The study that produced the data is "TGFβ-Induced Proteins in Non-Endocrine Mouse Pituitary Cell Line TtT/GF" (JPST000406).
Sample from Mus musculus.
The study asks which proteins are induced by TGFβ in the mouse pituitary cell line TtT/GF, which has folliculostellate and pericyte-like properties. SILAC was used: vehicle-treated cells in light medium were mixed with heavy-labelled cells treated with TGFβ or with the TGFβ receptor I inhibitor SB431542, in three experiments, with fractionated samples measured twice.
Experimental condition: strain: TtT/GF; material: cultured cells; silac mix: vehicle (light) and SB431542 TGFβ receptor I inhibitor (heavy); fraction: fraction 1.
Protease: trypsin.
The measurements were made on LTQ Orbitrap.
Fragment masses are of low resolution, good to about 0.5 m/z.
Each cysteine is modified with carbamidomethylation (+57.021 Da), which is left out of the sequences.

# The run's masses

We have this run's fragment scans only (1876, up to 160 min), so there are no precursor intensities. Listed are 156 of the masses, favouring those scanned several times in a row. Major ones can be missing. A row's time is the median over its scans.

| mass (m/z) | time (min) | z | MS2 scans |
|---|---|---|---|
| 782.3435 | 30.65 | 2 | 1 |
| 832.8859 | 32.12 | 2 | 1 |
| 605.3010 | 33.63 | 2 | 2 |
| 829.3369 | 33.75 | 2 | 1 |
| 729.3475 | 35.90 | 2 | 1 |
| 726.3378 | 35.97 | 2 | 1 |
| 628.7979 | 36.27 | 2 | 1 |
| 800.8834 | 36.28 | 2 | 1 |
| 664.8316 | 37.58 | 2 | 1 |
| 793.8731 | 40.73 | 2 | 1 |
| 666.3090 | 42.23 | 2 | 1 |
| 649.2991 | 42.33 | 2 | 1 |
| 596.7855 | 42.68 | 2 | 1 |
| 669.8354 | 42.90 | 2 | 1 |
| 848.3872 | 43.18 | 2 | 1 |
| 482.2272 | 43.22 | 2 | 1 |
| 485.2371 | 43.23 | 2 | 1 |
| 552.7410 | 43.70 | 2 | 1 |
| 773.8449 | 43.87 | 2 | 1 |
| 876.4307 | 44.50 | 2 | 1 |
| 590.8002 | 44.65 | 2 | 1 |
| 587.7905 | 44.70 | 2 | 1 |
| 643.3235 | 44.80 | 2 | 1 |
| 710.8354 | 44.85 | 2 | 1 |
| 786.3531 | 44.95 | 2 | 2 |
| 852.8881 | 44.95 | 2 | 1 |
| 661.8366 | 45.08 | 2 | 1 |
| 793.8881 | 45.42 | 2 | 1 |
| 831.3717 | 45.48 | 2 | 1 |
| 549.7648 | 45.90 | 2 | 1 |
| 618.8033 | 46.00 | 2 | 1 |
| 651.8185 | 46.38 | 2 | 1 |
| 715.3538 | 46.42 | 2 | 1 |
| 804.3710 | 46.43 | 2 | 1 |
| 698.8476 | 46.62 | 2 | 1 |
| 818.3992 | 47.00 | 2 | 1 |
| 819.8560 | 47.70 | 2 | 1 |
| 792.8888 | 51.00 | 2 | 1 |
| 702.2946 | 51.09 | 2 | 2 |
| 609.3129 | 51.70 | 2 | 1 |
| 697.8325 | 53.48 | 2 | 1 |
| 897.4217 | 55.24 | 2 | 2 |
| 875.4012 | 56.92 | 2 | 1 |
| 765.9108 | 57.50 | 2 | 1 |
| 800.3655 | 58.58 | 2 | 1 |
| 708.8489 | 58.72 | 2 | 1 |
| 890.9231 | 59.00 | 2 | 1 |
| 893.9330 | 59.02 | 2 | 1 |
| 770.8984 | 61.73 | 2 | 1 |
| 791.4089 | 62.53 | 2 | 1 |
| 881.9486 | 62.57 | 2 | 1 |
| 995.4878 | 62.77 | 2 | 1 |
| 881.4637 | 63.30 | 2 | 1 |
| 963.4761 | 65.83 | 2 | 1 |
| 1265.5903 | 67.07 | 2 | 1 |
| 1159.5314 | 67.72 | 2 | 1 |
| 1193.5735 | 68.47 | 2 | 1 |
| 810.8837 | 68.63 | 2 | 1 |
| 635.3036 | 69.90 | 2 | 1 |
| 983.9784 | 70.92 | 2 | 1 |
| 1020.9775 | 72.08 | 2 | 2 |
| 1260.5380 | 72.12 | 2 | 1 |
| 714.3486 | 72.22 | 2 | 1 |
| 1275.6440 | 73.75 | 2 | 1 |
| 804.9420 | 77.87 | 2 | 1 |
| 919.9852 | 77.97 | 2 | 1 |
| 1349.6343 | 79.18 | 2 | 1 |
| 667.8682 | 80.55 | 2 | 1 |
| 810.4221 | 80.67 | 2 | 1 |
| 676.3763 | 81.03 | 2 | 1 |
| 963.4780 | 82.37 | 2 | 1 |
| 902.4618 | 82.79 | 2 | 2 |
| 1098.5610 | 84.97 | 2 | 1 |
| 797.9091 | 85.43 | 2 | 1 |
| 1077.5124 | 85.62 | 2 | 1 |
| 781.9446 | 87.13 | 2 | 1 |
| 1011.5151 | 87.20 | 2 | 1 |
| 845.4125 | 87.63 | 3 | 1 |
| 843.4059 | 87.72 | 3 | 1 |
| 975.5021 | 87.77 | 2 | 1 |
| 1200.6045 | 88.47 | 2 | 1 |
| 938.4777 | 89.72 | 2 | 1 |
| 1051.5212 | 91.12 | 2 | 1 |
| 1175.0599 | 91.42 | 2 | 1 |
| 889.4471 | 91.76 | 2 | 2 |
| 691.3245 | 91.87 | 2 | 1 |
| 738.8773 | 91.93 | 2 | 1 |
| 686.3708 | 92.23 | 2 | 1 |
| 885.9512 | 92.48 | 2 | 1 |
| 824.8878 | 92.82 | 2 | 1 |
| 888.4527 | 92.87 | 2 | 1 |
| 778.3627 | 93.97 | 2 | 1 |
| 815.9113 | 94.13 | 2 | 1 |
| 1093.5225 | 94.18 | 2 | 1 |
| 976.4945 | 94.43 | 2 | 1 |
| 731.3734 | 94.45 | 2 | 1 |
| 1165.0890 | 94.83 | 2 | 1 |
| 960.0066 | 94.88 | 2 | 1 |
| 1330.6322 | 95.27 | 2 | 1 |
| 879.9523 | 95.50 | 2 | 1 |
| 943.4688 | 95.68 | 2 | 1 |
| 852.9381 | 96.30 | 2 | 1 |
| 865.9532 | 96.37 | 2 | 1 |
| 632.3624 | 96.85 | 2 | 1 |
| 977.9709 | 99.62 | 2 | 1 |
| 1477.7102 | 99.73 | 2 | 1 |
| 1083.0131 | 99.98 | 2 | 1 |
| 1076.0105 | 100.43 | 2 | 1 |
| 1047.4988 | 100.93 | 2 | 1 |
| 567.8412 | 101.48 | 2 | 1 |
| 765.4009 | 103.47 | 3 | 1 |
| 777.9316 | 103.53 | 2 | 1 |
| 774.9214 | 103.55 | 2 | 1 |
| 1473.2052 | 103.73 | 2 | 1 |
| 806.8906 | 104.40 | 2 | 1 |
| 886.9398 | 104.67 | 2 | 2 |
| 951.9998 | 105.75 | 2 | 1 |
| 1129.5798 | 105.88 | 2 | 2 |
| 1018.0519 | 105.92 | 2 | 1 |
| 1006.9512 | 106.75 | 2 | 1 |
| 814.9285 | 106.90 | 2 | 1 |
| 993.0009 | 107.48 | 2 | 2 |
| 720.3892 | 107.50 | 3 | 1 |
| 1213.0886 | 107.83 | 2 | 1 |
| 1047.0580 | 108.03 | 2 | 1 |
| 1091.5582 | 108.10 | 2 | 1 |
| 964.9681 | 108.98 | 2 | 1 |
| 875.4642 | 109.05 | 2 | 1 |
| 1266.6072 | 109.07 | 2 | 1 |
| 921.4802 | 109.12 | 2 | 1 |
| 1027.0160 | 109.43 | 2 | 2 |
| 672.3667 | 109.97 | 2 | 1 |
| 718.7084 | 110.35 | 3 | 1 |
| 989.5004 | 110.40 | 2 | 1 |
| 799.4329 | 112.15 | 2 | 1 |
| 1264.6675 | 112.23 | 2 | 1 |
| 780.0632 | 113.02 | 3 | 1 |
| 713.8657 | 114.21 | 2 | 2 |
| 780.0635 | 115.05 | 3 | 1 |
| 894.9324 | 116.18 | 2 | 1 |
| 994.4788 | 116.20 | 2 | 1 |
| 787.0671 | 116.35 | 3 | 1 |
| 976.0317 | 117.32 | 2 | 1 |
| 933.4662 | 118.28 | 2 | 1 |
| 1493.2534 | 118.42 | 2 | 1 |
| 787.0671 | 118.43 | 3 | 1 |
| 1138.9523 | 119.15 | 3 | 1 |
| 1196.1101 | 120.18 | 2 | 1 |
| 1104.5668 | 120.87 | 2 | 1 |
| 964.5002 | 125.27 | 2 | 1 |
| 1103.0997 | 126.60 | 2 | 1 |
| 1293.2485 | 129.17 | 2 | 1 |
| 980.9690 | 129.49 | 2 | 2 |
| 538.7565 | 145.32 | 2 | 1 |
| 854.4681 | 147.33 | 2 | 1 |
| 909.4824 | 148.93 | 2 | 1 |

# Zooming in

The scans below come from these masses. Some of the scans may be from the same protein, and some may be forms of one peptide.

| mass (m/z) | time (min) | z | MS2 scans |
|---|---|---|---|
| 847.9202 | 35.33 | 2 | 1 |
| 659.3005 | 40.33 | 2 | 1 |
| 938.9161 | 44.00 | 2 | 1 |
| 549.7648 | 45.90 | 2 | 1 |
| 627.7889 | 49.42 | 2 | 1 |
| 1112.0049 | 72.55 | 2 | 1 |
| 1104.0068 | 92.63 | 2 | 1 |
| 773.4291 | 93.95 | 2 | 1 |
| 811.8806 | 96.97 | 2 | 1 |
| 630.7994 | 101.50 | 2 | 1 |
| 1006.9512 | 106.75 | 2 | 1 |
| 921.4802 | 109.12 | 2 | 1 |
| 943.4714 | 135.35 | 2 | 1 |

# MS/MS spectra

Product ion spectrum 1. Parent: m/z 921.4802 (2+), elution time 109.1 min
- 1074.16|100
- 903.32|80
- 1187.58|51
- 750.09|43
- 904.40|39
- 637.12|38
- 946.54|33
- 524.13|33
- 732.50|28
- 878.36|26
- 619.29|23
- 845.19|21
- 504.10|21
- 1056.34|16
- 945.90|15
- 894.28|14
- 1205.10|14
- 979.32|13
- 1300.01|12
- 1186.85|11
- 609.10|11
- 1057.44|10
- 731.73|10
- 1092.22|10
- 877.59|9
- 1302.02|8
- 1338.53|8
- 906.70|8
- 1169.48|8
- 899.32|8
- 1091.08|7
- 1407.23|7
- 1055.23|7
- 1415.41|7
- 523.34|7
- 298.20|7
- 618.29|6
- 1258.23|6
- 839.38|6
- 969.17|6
Peaks accounted for: 504.10 -> y4, 619.29 -> y5 +D, 732.50 -> y6 +L, 845.19 -> y7 +L, 946.54 -> y8 +T, 1074.16 -> y9 +Q, 1187.58 -> y10 +L, 1338.53 -> b12, 1056.34 -> y9-H2O, 1169.48 -> y10-H2O, 524.13 -> b5-H2O, 637.12 -> b6-H2O, 878.36 -> b8-H2O, 979.32 -> b9-H2O, 1057.44 -> y9-H2O 13C
What it could be:
#1 EPAEDILQTLLDSTYK(+6) (99%)
Protein: Lanosterol 14-alpha demethylase (Cyp51a1, Q8K0C4)

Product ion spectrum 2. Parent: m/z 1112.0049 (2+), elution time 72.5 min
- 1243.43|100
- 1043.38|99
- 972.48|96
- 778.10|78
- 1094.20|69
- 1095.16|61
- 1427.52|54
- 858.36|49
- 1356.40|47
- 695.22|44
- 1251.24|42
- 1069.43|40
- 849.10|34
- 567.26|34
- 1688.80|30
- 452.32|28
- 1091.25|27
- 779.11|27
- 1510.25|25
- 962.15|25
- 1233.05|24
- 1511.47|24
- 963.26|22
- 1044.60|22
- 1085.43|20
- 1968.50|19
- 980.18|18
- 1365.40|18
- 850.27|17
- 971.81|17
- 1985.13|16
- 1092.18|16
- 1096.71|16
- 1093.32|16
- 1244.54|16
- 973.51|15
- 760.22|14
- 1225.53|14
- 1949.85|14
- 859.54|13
Peaks accounted for: 452.32 -> y4, 567.26 -> y5 +D, 695.22 -> y6 +Q, 858.36 -> y7 +Y, 972.48 -> y8 +N, 1043.38 -> y9 +A, 1243.43 -> y11 +EA, 1356.40 -> y12 +L, 1427.52 -> y13 +A, 1688.80 -> y15 +NF, 980.18 -> b8, 1251.24 -> b11 +EAA, 1365.40 -> b12 +N, 1225.53 -> y11-H2O, 778.10 -> b6-H2O, 849.10 -> b7-H2O, 962.15 -> b8-H2O, 1091.25 -> b9-H2O, 1968.50 -> b17-NH3, 859.54 -> y7 13C, 973.51 -> y8 13C, 1092.18 -> b9-H2O 13C, 1244.54 -> y11 13C
What it could be:
#1 EM(ox)EENFALEAANYQDTIGR(+6) (99%)
Protein: Vimentin (Vim, P20152)

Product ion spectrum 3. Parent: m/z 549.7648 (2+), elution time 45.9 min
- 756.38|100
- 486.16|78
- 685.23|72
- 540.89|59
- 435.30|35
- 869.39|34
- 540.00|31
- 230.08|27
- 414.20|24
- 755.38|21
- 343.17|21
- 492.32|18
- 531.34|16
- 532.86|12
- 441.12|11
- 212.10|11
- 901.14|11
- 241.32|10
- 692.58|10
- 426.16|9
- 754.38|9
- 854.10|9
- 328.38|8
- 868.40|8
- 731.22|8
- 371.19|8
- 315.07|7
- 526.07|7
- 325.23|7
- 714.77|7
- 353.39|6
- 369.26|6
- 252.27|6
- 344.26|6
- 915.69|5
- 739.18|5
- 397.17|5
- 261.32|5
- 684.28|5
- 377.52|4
Peaks accounted for: 441.12 -> y3 +IM(ox)R(+6), 685.23 -> y5 +ED, 756.38 -> y6 +A, 869.39 -> y7 +L, 435.30 -> y7(2+), 492.32 -> y8(2+) +N, 230.08 -> b2 +DN, 343.17 -> b3 +L, 414.20 -> b4 +A, 212.10 -> b2-H2O, 325.23 -> b3-H2O, 397.17 -> b4-NH3, 526.07 -> b5-NH3, 754.38 -> b7-NH3, 315.07 -> a3, 540.89 -> prec-H2O(2+)
What it could be:
#1 DNLAEDIM(ox)R(+6) (99%)
Protein: Vimentin (Vim, P20152)

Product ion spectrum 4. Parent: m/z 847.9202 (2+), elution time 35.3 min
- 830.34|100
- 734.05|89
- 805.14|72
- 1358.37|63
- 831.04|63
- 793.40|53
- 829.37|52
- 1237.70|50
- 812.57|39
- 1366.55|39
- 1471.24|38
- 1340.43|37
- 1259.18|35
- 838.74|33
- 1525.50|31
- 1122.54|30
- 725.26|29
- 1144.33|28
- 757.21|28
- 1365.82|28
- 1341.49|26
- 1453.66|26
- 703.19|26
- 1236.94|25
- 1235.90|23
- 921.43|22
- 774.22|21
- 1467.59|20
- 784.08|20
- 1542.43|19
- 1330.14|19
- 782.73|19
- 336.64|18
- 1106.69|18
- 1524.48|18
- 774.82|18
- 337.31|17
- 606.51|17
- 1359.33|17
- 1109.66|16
Peaks accounted for: 337.31 -> y3 +IAK(+6), 793.40 -> y7, 921.43 -> y8 +Q, 1122.54 -> y10 +NS, 1237.70 -> y11 +D, 1366.55 -> y12 +E, 1467.59 -> y13 +T, 734.05 -> y13(2+), 774.22 -> b7, 1144.33 -> b10 +QNQ, 1259.18 -> b11 +D, 1358.37 -> b12 +V, 1542.43 -> b14 +IA, 725.26 -> y13-H2O(2+), 757.21 -> b7-NH3, 1340.43 -> b12-H2O, 1453.66 -> b13-H2O, 1524.48 -> b14-H2O, 838.74 -> prec-H2O(2+), 1359.33 -> b12 13C
What it could be:
#1 NLTEDNSQNQDVIAK(+6) (99%)
Protein: Ataxin-10 (Atxn10, P28658)

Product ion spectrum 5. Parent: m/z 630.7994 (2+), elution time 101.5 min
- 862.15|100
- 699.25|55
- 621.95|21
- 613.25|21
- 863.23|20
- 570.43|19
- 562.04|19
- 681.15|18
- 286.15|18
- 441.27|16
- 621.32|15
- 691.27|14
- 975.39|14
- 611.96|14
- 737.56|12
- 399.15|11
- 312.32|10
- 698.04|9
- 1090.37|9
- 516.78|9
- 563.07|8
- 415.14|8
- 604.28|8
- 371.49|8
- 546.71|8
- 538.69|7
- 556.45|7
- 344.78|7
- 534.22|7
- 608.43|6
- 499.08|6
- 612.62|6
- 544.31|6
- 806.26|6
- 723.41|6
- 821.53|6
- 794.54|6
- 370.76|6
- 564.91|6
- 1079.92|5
Peaks accounted for: 312.32 -> y2 +MR(+6), 441.27 -> y3 +E, 570.43 -> y4 +E, 699.25 -> y5 +E, 862.15 -> y6 +Y, 975.39 -> y7 +L, 1090.37 -> y8 +D, 286.15 -> b3 +LGD, 399.15 -> b4 +L, 562.04 -> b5 +Y, 691.27 -> b6 +E, 681.15 -> y5-H2O, 544.31 -> b5-H2O, 534.22 -> a5, 621.95 -> prec-H2O(2+), 563.07 -> b5 13C, 863.23 -> y6 13C
What it could be:
#1 LGDLYEEEMR(+6) (99%)
Protein: Vimentin (Vim, P20152)

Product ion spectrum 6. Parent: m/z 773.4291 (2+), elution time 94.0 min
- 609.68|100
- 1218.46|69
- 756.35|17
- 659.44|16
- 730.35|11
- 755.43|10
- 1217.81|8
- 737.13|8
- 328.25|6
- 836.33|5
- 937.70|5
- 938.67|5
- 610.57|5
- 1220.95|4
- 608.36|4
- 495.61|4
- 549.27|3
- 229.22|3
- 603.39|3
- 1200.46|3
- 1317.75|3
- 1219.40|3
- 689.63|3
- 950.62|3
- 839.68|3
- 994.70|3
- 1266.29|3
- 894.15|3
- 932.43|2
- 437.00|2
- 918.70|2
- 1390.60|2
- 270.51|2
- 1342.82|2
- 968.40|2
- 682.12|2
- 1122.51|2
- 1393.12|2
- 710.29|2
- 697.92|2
Peaks accounted for: 608.36 -> y6, 836.33 -> y8 +VE, 1218.46 -> y12, 609.68 -> y12(2+), 1317.75 -> y13 +V, 659.44 -> y13(2+), 229.22 -> b2 +DI, 328.25 -> b3 +V, 710.29 -> b7, 1122.51 -> b11, 932.43 -> y9-NH3, 1219.40 -> y12 13C
What it could be:
#1 DIVPGDIVEIAVGDK(+6) (99%)
Protein: Sarcoplasmic/endoplasmic reticulum calcium ATPase 2 (Atp2a2, O55143)

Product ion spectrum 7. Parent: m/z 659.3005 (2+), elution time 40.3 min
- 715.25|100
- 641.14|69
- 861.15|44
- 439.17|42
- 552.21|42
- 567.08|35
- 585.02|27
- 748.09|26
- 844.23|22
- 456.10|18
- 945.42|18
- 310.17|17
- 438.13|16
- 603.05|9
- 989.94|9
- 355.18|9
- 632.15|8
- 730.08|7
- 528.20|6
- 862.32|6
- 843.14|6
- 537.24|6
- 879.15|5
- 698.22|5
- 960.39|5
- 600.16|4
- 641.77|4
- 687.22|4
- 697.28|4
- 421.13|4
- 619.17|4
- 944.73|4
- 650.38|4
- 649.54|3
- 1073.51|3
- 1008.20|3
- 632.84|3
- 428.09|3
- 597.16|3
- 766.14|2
Peaks accounted for: 310.17 -> y2 +ER(+6), 439.17 -> y3 +E, 552.21 -> y4 +L, 715.25 -> y5 +Y, 844.23 -> y6 +E, 945.42 -> y7 +T, 1073.51 -> y8 +Q, 537.24 -> y8(2+), 603.05 -> b5, 766.14 -> b6 +Y, 879.15 -> b7 +L, 1008.20 -> b8 +E, 421.13 -> y3-H2O, 697.28 -> y5-H2O, 698.22 -> y5-NH3, 355.18 -> b3-H2O, 456.10 -> b4-H2O, 585.02 -> b5-H2O, 748.09 -> b6-H2O, 861.15 -> b7-H2O, 650.38 -> prec-H2O(2+)
What it could be:
#1 EDQTEYLEER(+6) (99%)
Protein: Heat shock protein HSP 90-beta (Hsp90ab1, P11499) (or a close relative)

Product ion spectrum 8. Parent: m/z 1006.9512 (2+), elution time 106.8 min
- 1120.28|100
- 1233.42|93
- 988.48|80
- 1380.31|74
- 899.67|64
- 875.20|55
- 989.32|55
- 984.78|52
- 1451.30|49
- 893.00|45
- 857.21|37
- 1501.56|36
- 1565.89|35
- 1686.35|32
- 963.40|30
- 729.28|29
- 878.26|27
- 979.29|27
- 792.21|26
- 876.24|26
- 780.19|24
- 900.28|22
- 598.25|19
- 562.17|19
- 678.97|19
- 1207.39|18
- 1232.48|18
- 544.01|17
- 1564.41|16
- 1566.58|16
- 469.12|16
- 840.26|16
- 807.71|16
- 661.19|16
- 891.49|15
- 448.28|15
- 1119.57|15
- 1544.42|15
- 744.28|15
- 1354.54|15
Peaks accounted for: 469.12 -> y5, 598.25 -> y6 +E, 729.28 -> y7 +M, 1120.28 -> y10 +DEF, 1233.42 -> y11 +L, 1380.31 -> y12 +F, 1451.30 -> y13 +A, 1566.58 -> y14 +D, 562.17 -> b5, 780.19 -> b7 +AF, 893.00 -> b8 +L, 1544.42 -> b13, 1686.35 -> b15 +AA, 544.01 -> b5-H2O, 875.20 -> b8-H2O
What it could be:
#1 GPEYDAFLDEFMEAASSK(+6) (99%)
Protein: NADP-dependent malic enzyme (Me1, P06801)

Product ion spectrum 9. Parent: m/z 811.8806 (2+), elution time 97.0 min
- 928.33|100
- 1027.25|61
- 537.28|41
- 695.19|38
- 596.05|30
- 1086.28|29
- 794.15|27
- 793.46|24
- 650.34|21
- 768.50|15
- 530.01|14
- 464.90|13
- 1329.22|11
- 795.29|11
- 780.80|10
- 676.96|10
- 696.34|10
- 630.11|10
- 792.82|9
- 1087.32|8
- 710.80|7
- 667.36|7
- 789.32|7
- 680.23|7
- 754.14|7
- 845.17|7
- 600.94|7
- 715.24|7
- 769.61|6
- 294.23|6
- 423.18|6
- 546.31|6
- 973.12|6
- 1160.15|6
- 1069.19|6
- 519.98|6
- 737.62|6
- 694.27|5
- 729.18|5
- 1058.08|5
Peaks accounted for: 294.23 -> y2 +LR(+6), 423.18 -> y3 +E, 537.28 -> y4 +N, 650.34 -> y5 +L, 928.33 -> y7 +DY, 1027.25 -> y8 +V, 710.80 -> y11(2+) +FDM, 768.50 -> y12(2+) +D, 596.05 -> b5, 695.19 -> b6 +V, 973.12 -> b8 +DY, 1086.28 -> b9 +L, 1329.22 -> b11 +NE, 676.96 -> b6-H2O, 464.90 -> b4 or y7(2+), 696.34 -> b6 13C, 1087.32 -> b9 13C
What it could be:
#1 SDFDMVDYLNELR(+6) (99%)
Protein: Importin subunit beta-1 (Kpnb1, P70168)

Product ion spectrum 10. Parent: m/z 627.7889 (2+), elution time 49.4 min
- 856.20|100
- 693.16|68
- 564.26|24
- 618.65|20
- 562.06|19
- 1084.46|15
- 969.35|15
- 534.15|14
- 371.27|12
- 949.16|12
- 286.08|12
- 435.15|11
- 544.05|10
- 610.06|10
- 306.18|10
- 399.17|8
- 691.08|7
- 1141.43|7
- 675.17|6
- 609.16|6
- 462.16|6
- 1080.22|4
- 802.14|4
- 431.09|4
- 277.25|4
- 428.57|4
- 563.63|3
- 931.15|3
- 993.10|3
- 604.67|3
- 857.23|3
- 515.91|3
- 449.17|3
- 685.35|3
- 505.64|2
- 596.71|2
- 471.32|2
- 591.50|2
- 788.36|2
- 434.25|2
Compared with scan 5, the neutral mass is about 6.02 Da lighter. Shared peaks include that scan's b3, b4, b5 and b6. Shifted by that mass: scan 5's y2 to 306.18, y3 to 435.15, y4 to 564.26, y5 to 693.16, y6 to 856.20.
Peaks accounted for: 306.18 -> y2 +MR, 435.15 -> y3 +E, 564.26 -> y4 +E, 693.16 -> y5 +E, 856.20 -> y6 +Y, 428.57 -> y6(2+), 969.35 -> y7 +L, 1084.46 -> y8 +D, 1141.43 -> y9 +G, 286.08 -> b3 +LGD, 399.17 -> b4 +L, 562.06 -> b5 +Y, 691.08 -> b6 +E, 949.16 -> b8 +EE, 1080.22 -> b9 +M, 675.17 -> y5-H2O, 544.05 -> b5-H2O, 371.27 -> a4, 618.65 -> prec-H2O(2+), 857.23 -> y6 13C
What it could be:
#1 LGDLYEEEMR (99%)
Protein: Vimentin (Vim, P20152)

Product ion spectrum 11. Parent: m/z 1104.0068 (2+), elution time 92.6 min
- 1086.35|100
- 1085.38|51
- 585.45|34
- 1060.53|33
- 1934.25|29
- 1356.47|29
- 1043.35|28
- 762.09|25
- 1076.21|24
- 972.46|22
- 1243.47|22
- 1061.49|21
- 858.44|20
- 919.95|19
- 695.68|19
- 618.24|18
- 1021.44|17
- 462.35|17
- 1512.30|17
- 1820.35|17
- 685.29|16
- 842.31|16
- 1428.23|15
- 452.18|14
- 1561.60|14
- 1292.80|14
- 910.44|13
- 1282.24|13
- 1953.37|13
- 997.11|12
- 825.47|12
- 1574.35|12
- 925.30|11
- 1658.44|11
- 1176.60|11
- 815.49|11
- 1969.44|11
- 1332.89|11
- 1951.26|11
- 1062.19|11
Against scan 2, the neutral mass is about 16.00 Da lighter. Recurring here: that scan's y4, y7, y8, y9, y11 and y12.
Peaks accounted for: 452.18 -> y4, 858.44 -> y7 +YQD, 972.46 -> y8 +N, 1043.35 -> y9 +A, 1243.47 -> y11 +EA, 1356.47 -> y12 +L, 1512.30 -> b13, 762.09 -> b6-H2O, 1076.21 -> b9-NH3
What it could be:
#1 EMEENFALEAANYQDTIGR(+6) (99%)
Protein: Vimentin (Vim, P20152)

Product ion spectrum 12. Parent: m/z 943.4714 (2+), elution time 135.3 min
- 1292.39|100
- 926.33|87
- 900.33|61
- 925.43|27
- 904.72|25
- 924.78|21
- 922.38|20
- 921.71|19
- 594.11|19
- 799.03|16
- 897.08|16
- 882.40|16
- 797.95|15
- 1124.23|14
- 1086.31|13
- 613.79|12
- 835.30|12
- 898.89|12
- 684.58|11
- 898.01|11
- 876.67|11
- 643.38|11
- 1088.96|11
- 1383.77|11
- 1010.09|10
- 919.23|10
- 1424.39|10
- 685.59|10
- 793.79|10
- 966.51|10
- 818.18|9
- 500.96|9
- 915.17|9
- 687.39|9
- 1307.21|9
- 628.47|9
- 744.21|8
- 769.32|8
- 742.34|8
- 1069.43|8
Peaks accounted for: 643.38 -> y5, 1069.43 -> y9-H2O
What it could be:
#1 EGEAVEAIVEESETFIK(+6) (15%)
#2 TDITYPAGFMDVISIDK (10%)
#3 something unlisted (75%)
More than one peptide fits the precursor and some of the fragments.
Protein: Transcriptional repressor CTCF (Ctcf, Q61164), if the peptide is right

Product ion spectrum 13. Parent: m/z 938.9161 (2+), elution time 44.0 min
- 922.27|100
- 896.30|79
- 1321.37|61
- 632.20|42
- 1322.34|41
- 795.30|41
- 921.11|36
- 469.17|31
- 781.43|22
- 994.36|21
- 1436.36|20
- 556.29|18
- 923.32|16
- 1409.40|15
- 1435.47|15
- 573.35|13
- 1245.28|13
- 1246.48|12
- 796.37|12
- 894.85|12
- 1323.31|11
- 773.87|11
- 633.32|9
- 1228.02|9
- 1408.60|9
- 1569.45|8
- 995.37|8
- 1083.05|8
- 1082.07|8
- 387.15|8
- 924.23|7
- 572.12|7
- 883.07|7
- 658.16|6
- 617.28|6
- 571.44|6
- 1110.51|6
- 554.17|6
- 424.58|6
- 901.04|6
Peaks accounted for: 469.17 -> y3 +CQR(+6), 632.20 -> y4 +Y, 795.30 -> y5 +Y, 923.32 -> y6 +Q, 994.36 -> y7 +A, 1321.37 -> y10 +PDD, 1435.47 -> y11 +N, 556.29 -> b5, 1408.60 -> b12, 633.32 -> y4 13C, 796.37 -> y5 13C, 924.23 -> y6 13C, 995.37 -> y7 13C, 1322.34 -> y10 13C
What it could be:
#1 ALEQNPDDAQYYCQR(+6) (99%)
Protein: Protein SGT1 homolog (Sugt1, Q9CX34)

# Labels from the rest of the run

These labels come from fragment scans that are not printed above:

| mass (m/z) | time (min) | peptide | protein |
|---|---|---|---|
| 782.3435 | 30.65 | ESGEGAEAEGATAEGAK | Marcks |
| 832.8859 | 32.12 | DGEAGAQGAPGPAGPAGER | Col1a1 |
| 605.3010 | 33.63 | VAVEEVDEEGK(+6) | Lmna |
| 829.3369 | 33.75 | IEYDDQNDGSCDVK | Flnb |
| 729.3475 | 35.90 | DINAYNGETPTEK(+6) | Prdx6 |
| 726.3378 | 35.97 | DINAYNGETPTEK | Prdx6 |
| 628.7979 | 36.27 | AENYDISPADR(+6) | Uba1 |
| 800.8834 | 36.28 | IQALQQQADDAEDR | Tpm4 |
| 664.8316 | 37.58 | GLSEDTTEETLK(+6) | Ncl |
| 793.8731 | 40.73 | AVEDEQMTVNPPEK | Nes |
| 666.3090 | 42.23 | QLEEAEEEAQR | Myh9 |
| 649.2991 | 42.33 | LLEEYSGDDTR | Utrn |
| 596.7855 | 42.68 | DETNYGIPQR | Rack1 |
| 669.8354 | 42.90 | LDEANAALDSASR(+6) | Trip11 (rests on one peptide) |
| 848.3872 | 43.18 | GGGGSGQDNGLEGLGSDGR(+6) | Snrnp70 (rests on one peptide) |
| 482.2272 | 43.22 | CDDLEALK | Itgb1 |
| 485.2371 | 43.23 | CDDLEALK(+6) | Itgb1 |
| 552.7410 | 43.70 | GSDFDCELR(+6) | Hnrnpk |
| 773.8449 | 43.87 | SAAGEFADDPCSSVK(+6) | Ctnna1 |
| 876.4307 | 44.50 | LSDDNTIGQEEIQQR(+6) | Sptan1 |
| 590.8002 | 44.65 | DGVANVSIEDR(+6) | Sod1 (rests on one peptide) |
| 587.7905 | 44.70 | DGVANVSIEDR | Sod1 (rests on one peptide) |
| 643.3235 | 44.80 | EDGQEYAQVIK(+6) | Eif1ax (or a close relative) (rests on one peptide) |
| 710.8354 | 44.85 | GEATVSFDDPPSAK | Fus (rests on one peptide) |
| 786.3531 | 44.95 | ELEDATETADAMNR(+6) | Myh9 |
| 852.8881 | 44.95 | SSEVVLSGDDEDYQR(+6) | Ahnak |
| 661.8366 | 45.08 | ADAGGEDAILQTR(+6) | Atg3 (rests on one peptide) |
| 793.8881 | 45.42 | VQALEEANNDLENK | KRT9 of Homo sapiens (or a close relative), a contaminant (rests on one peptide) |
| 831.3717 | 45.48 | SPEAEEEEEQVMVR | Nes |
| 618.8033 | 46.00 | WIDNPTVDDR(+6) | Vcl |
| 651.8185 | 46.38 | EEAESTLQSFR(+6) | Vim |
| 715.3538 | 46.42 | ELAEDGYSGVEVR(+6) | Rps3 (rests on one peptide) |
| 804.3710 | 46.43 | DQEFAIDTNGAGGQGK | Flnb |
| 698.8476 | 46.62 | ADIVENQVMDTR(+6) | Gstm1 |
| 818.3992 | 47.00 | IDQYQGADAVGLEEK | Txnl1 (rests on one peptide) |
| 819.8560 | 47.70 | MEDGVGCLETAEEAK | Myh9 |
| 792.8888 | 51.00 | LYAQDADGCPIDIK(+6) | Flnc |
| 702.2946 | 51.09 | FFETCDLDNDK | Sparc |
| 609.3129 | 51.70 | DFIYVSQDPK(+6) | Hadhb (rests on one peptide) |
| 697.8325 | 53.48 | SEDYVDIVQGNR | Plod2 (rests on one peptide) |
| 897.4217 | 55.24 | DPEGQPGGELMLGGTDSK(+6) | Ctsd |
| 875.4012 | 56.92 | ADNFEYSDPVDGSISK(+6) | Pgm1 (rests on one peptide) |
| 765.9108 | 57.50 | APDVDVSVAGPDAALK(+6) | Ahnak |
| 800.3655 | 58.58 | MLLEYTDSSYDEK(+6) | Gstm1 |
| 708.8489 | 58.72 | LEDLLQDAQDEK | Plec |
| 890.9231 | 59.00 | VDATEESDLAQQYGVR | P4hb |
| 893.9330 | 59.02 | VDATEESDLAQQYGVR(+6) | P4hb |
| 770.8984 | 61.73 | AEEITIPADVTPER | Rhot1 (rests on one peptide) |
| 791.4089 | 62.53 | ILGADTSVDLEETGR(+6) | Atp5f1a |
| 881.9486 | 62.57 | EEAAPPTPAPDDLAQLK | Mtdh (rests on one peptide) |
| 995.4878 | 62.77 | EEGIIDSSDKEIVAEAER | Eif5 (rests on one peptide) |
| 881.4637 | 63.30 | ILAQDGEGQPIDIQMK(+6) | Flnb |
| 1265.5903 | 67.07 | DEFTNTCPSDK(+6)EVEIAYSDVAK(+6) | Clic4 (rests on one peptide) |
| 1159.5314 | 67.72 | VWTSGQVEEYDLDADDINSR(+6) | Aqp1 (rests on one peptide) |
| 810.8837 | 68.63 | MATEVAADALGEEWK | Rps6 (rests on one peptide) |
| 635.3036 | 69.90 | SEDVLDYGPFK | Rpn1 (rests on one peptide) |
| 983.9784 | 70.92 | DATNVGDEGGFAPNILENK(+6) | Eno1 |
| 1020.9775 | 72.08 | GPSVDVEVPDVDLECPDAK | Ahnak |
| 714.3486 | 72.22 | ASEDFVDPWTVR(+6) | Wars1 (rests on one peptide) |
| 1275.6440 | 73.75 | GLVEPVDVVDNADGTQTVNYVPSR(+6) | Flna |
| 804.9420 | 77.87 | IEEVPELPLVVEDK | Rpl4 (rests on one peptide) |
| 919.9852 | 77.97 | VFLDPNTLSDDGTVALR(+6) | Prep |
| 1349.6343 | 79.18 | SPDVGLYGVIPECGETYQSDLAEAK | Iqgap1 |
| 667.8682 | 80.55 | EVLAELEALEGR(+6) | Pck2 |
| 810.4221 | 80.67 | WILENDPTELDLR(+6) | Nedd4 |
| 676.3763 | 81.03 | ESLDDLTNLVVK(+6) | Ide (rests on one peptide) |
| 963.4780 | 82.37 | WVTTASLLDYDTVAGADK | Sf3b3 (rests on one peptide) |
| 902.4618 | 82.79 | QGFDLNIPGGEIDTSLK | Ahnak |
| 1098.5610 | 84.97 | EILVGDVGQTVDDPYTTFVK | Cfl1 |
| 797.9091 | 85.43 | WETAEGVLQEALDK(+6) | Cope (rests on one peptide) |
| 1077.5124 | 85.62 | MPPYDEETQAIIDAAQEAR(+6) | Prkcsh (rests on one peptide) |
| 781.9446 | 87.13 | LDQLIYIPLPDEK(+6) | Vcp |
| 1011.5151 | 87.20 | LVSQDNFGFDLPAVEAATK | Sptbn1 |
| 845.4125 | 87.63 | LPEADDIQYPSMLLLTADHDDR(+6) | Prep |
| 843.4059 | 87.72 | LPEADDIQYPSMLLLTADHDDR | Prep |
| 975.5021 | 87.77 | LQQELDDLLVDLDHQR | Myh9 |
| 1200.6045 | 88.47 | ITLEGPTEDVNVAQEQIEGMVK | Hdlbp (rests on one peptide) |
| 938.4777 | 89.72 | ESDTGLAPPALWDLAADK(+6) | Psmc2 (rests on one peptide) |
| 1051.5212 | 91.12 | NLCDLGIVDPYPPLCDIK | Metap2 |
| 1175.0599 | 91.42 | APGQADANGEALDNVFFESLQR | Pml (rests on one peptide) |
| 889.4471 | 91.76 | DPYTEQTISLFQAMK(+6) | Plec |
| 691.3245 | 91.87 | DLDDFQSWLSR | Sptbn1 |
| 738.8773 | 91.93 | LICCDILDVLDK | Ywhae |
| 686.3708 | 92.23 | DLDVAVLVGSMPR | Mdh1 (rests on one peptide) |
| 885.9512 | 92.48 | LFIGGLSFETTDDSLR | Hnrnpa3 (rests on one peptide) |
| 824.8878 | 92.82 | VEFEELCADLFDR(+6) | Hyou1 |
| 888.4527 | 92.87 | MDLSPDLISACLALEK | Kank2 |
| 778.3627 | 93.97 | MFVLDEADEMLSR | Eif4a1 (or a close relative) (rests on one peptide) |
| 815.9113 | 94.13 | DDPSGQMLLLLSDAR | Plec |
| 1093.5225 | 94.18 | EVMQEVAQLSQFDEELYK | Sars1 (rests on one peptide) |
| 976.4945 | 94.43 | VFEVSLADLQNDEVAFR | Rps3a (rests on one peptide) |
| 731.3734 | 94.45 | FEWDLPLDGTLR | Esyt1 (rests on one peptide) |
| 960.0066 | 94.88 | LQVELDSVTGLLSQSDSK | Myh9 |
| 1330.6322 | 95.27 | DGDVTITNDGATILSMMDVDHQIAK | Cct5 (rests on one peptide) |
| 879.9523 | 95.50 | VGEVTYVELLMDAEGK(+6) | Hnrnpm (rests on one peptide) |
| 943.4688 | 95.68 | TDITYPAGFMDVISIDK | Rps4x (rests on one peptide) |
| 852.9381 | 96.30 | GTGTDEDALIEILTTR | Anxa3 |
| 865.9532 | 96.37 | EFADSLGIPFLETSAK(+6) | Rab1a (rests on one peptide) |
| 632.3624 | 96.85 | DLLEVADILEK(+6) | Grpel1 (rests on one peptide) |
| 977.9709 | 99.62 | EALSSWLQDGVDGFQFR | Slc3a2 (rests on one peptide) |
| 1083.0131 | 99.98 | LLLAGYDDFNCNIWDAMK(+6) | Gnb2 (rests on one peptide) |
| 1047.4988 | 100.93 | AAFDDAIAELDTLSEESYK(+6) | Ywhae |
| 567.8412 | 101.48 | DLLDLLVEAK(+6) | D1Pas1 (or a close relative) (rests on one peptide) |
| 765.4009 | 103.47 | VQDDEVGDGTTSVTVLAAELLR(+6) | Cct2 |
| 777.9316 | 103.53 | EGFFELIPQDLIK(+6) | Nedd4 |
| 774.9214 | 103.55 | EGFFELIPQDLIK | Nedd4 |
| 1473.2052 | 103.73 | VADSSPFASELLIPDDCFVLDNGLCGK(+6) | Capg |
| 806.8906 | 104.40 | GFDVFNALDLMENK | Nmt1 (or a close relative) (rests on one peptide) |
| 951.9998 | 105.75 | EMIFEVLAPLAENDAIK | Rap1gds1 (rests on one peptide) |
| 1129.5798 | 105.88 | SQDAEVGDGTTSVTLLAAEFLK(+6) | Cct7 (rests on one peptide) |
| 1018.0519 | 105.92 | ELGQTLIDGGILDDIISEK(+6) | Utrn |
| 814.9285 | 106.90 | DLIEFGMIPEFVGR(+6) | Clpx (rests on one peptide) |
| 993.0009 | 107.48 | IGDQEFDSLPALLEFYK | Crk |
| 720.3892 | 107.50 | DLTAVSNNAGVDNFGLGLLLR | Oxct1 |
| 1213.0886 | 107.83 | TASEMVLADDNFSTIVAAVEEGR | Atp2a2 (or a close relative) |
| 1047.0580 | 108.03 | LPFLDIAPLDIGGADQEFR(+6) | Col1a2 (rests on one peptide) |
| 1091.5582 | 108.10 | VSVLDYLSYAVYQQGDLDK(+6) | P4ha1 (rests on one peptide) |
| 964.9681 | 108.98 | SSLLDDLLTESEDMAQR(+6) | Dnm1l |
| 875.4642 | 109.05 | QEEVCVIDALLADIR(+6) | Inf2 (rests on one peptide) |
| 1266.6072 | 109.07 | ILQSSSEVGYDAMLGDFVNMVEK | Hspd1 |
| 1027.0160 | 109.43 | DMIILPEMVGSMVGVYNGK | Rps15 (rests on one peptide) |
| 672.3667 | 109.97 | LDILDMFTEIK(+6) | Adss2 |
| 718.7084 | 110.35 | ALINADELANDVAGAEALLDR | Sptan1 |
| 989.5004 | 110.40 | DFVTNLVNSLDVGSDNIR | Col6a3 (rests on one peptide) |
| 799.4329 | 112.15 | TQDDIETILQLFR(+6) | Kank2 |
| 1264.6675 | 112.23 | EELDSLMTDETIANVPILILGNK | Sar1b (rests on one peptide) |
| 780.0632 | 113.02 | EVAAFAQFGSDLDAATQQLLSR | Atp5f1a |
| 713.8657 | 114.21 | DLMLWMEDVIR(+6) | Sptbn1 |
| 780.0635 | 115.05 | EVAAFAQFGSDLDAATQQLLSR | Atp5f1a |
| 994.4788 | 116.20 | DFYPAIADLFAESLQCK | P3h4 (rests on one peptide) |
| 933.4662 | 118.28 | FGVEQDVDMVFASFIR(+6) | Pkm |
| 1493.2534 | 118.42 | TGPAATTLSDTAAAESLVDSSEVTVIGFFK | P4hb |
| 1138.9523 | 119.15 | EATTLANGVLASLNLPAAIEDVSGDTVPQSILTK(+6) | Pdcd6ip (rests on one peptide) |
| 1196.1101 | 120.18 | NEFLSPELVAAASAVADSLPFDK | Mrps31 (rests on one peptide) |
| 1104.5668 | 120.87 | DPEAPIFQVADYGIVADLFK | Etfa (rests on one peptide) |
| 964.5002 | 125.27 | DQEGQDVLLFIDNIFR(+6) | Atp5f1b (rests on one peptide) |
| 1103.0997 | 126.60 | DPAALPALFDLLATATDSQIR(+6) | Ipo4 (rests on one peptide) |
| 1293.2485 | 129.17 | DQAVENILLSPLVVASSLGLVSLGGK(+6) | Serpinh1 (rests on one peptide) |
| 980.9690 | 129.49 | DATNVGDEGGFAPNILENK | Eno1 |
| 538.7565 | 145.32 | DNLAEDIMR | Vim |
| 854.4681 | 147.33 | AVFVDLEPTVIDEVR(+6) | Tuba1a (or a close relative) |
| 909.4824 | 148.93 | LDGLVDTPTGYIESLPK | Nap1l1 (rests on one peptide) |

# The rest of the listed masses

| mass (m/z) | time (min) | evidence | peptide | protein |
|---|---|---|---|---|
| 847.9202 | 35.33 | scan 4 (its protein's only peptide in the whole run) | NLTEDNSQNQDVIAK(+6) | Atxn10 (rests on one peptide) |
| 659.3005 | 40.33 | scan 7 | EDQTEYLEER(+6) | Hsp90ab1 (or a close relative) |
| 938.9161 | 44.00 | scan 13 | ALEQNPDDAQYYCQR(+6) | Sugt1 |
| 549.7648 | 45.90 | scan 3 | DNLAEDIM(ox)R(+6) | Vim |
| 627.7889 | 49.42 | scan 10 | LGDLYEEEMR | Vim |
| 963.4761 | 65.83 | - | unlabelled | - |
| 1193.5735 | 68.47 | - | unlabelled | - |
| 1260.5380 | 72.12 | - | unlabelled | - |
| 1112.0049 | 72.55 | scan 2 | EM(ox)EENFALEAANYQDTIGR(+6) | Vim |
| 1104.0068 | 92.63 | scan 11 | EMEENFALEAANYQDTIGR(+6) | Vim |
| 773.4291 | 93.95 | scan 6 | DIVPGDIVEIAVGDK(+6) | Atp2a2 |
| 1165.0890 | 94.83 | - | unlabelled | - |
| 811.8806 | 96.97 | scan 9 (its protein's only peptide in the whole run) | SDFDMVDYLNELR(+6) | Kpnb1 (rests on one peptide) |
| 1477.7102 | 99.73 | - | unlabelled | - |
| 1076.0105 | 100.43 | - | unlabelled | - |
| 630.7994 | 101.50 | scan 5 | LGDLYEEEMR(+6) | Vim |
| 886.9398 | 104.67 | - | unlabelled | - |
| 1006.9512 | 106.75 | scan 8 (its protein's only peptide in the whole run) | GPEYDAFLDEFMEAASSK(+6) | Me1 (rests on one peptide) |
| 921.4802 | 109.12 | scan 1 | EPAEDILQTLLDSTYK(+6) | Cyp51a1 |
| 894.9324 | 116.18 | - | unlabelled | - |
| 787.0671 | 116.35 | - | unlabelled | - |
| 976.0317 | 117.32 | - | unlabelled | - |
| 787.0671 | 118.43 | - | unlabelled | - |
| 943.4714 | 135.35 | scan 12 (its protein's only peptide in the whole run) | EGEAVEAIVEESETFIK(+6) (only a guess) | Ctcf, if the peptide is right (rests on one peptide) |

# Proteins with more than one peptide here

- Scans 2, 3, 5, 10 and 11: 3 peptides of Vimentin (Vim, P20152). These scans cover residues 146-155, 176-184 and 346-364 of its 466 residues.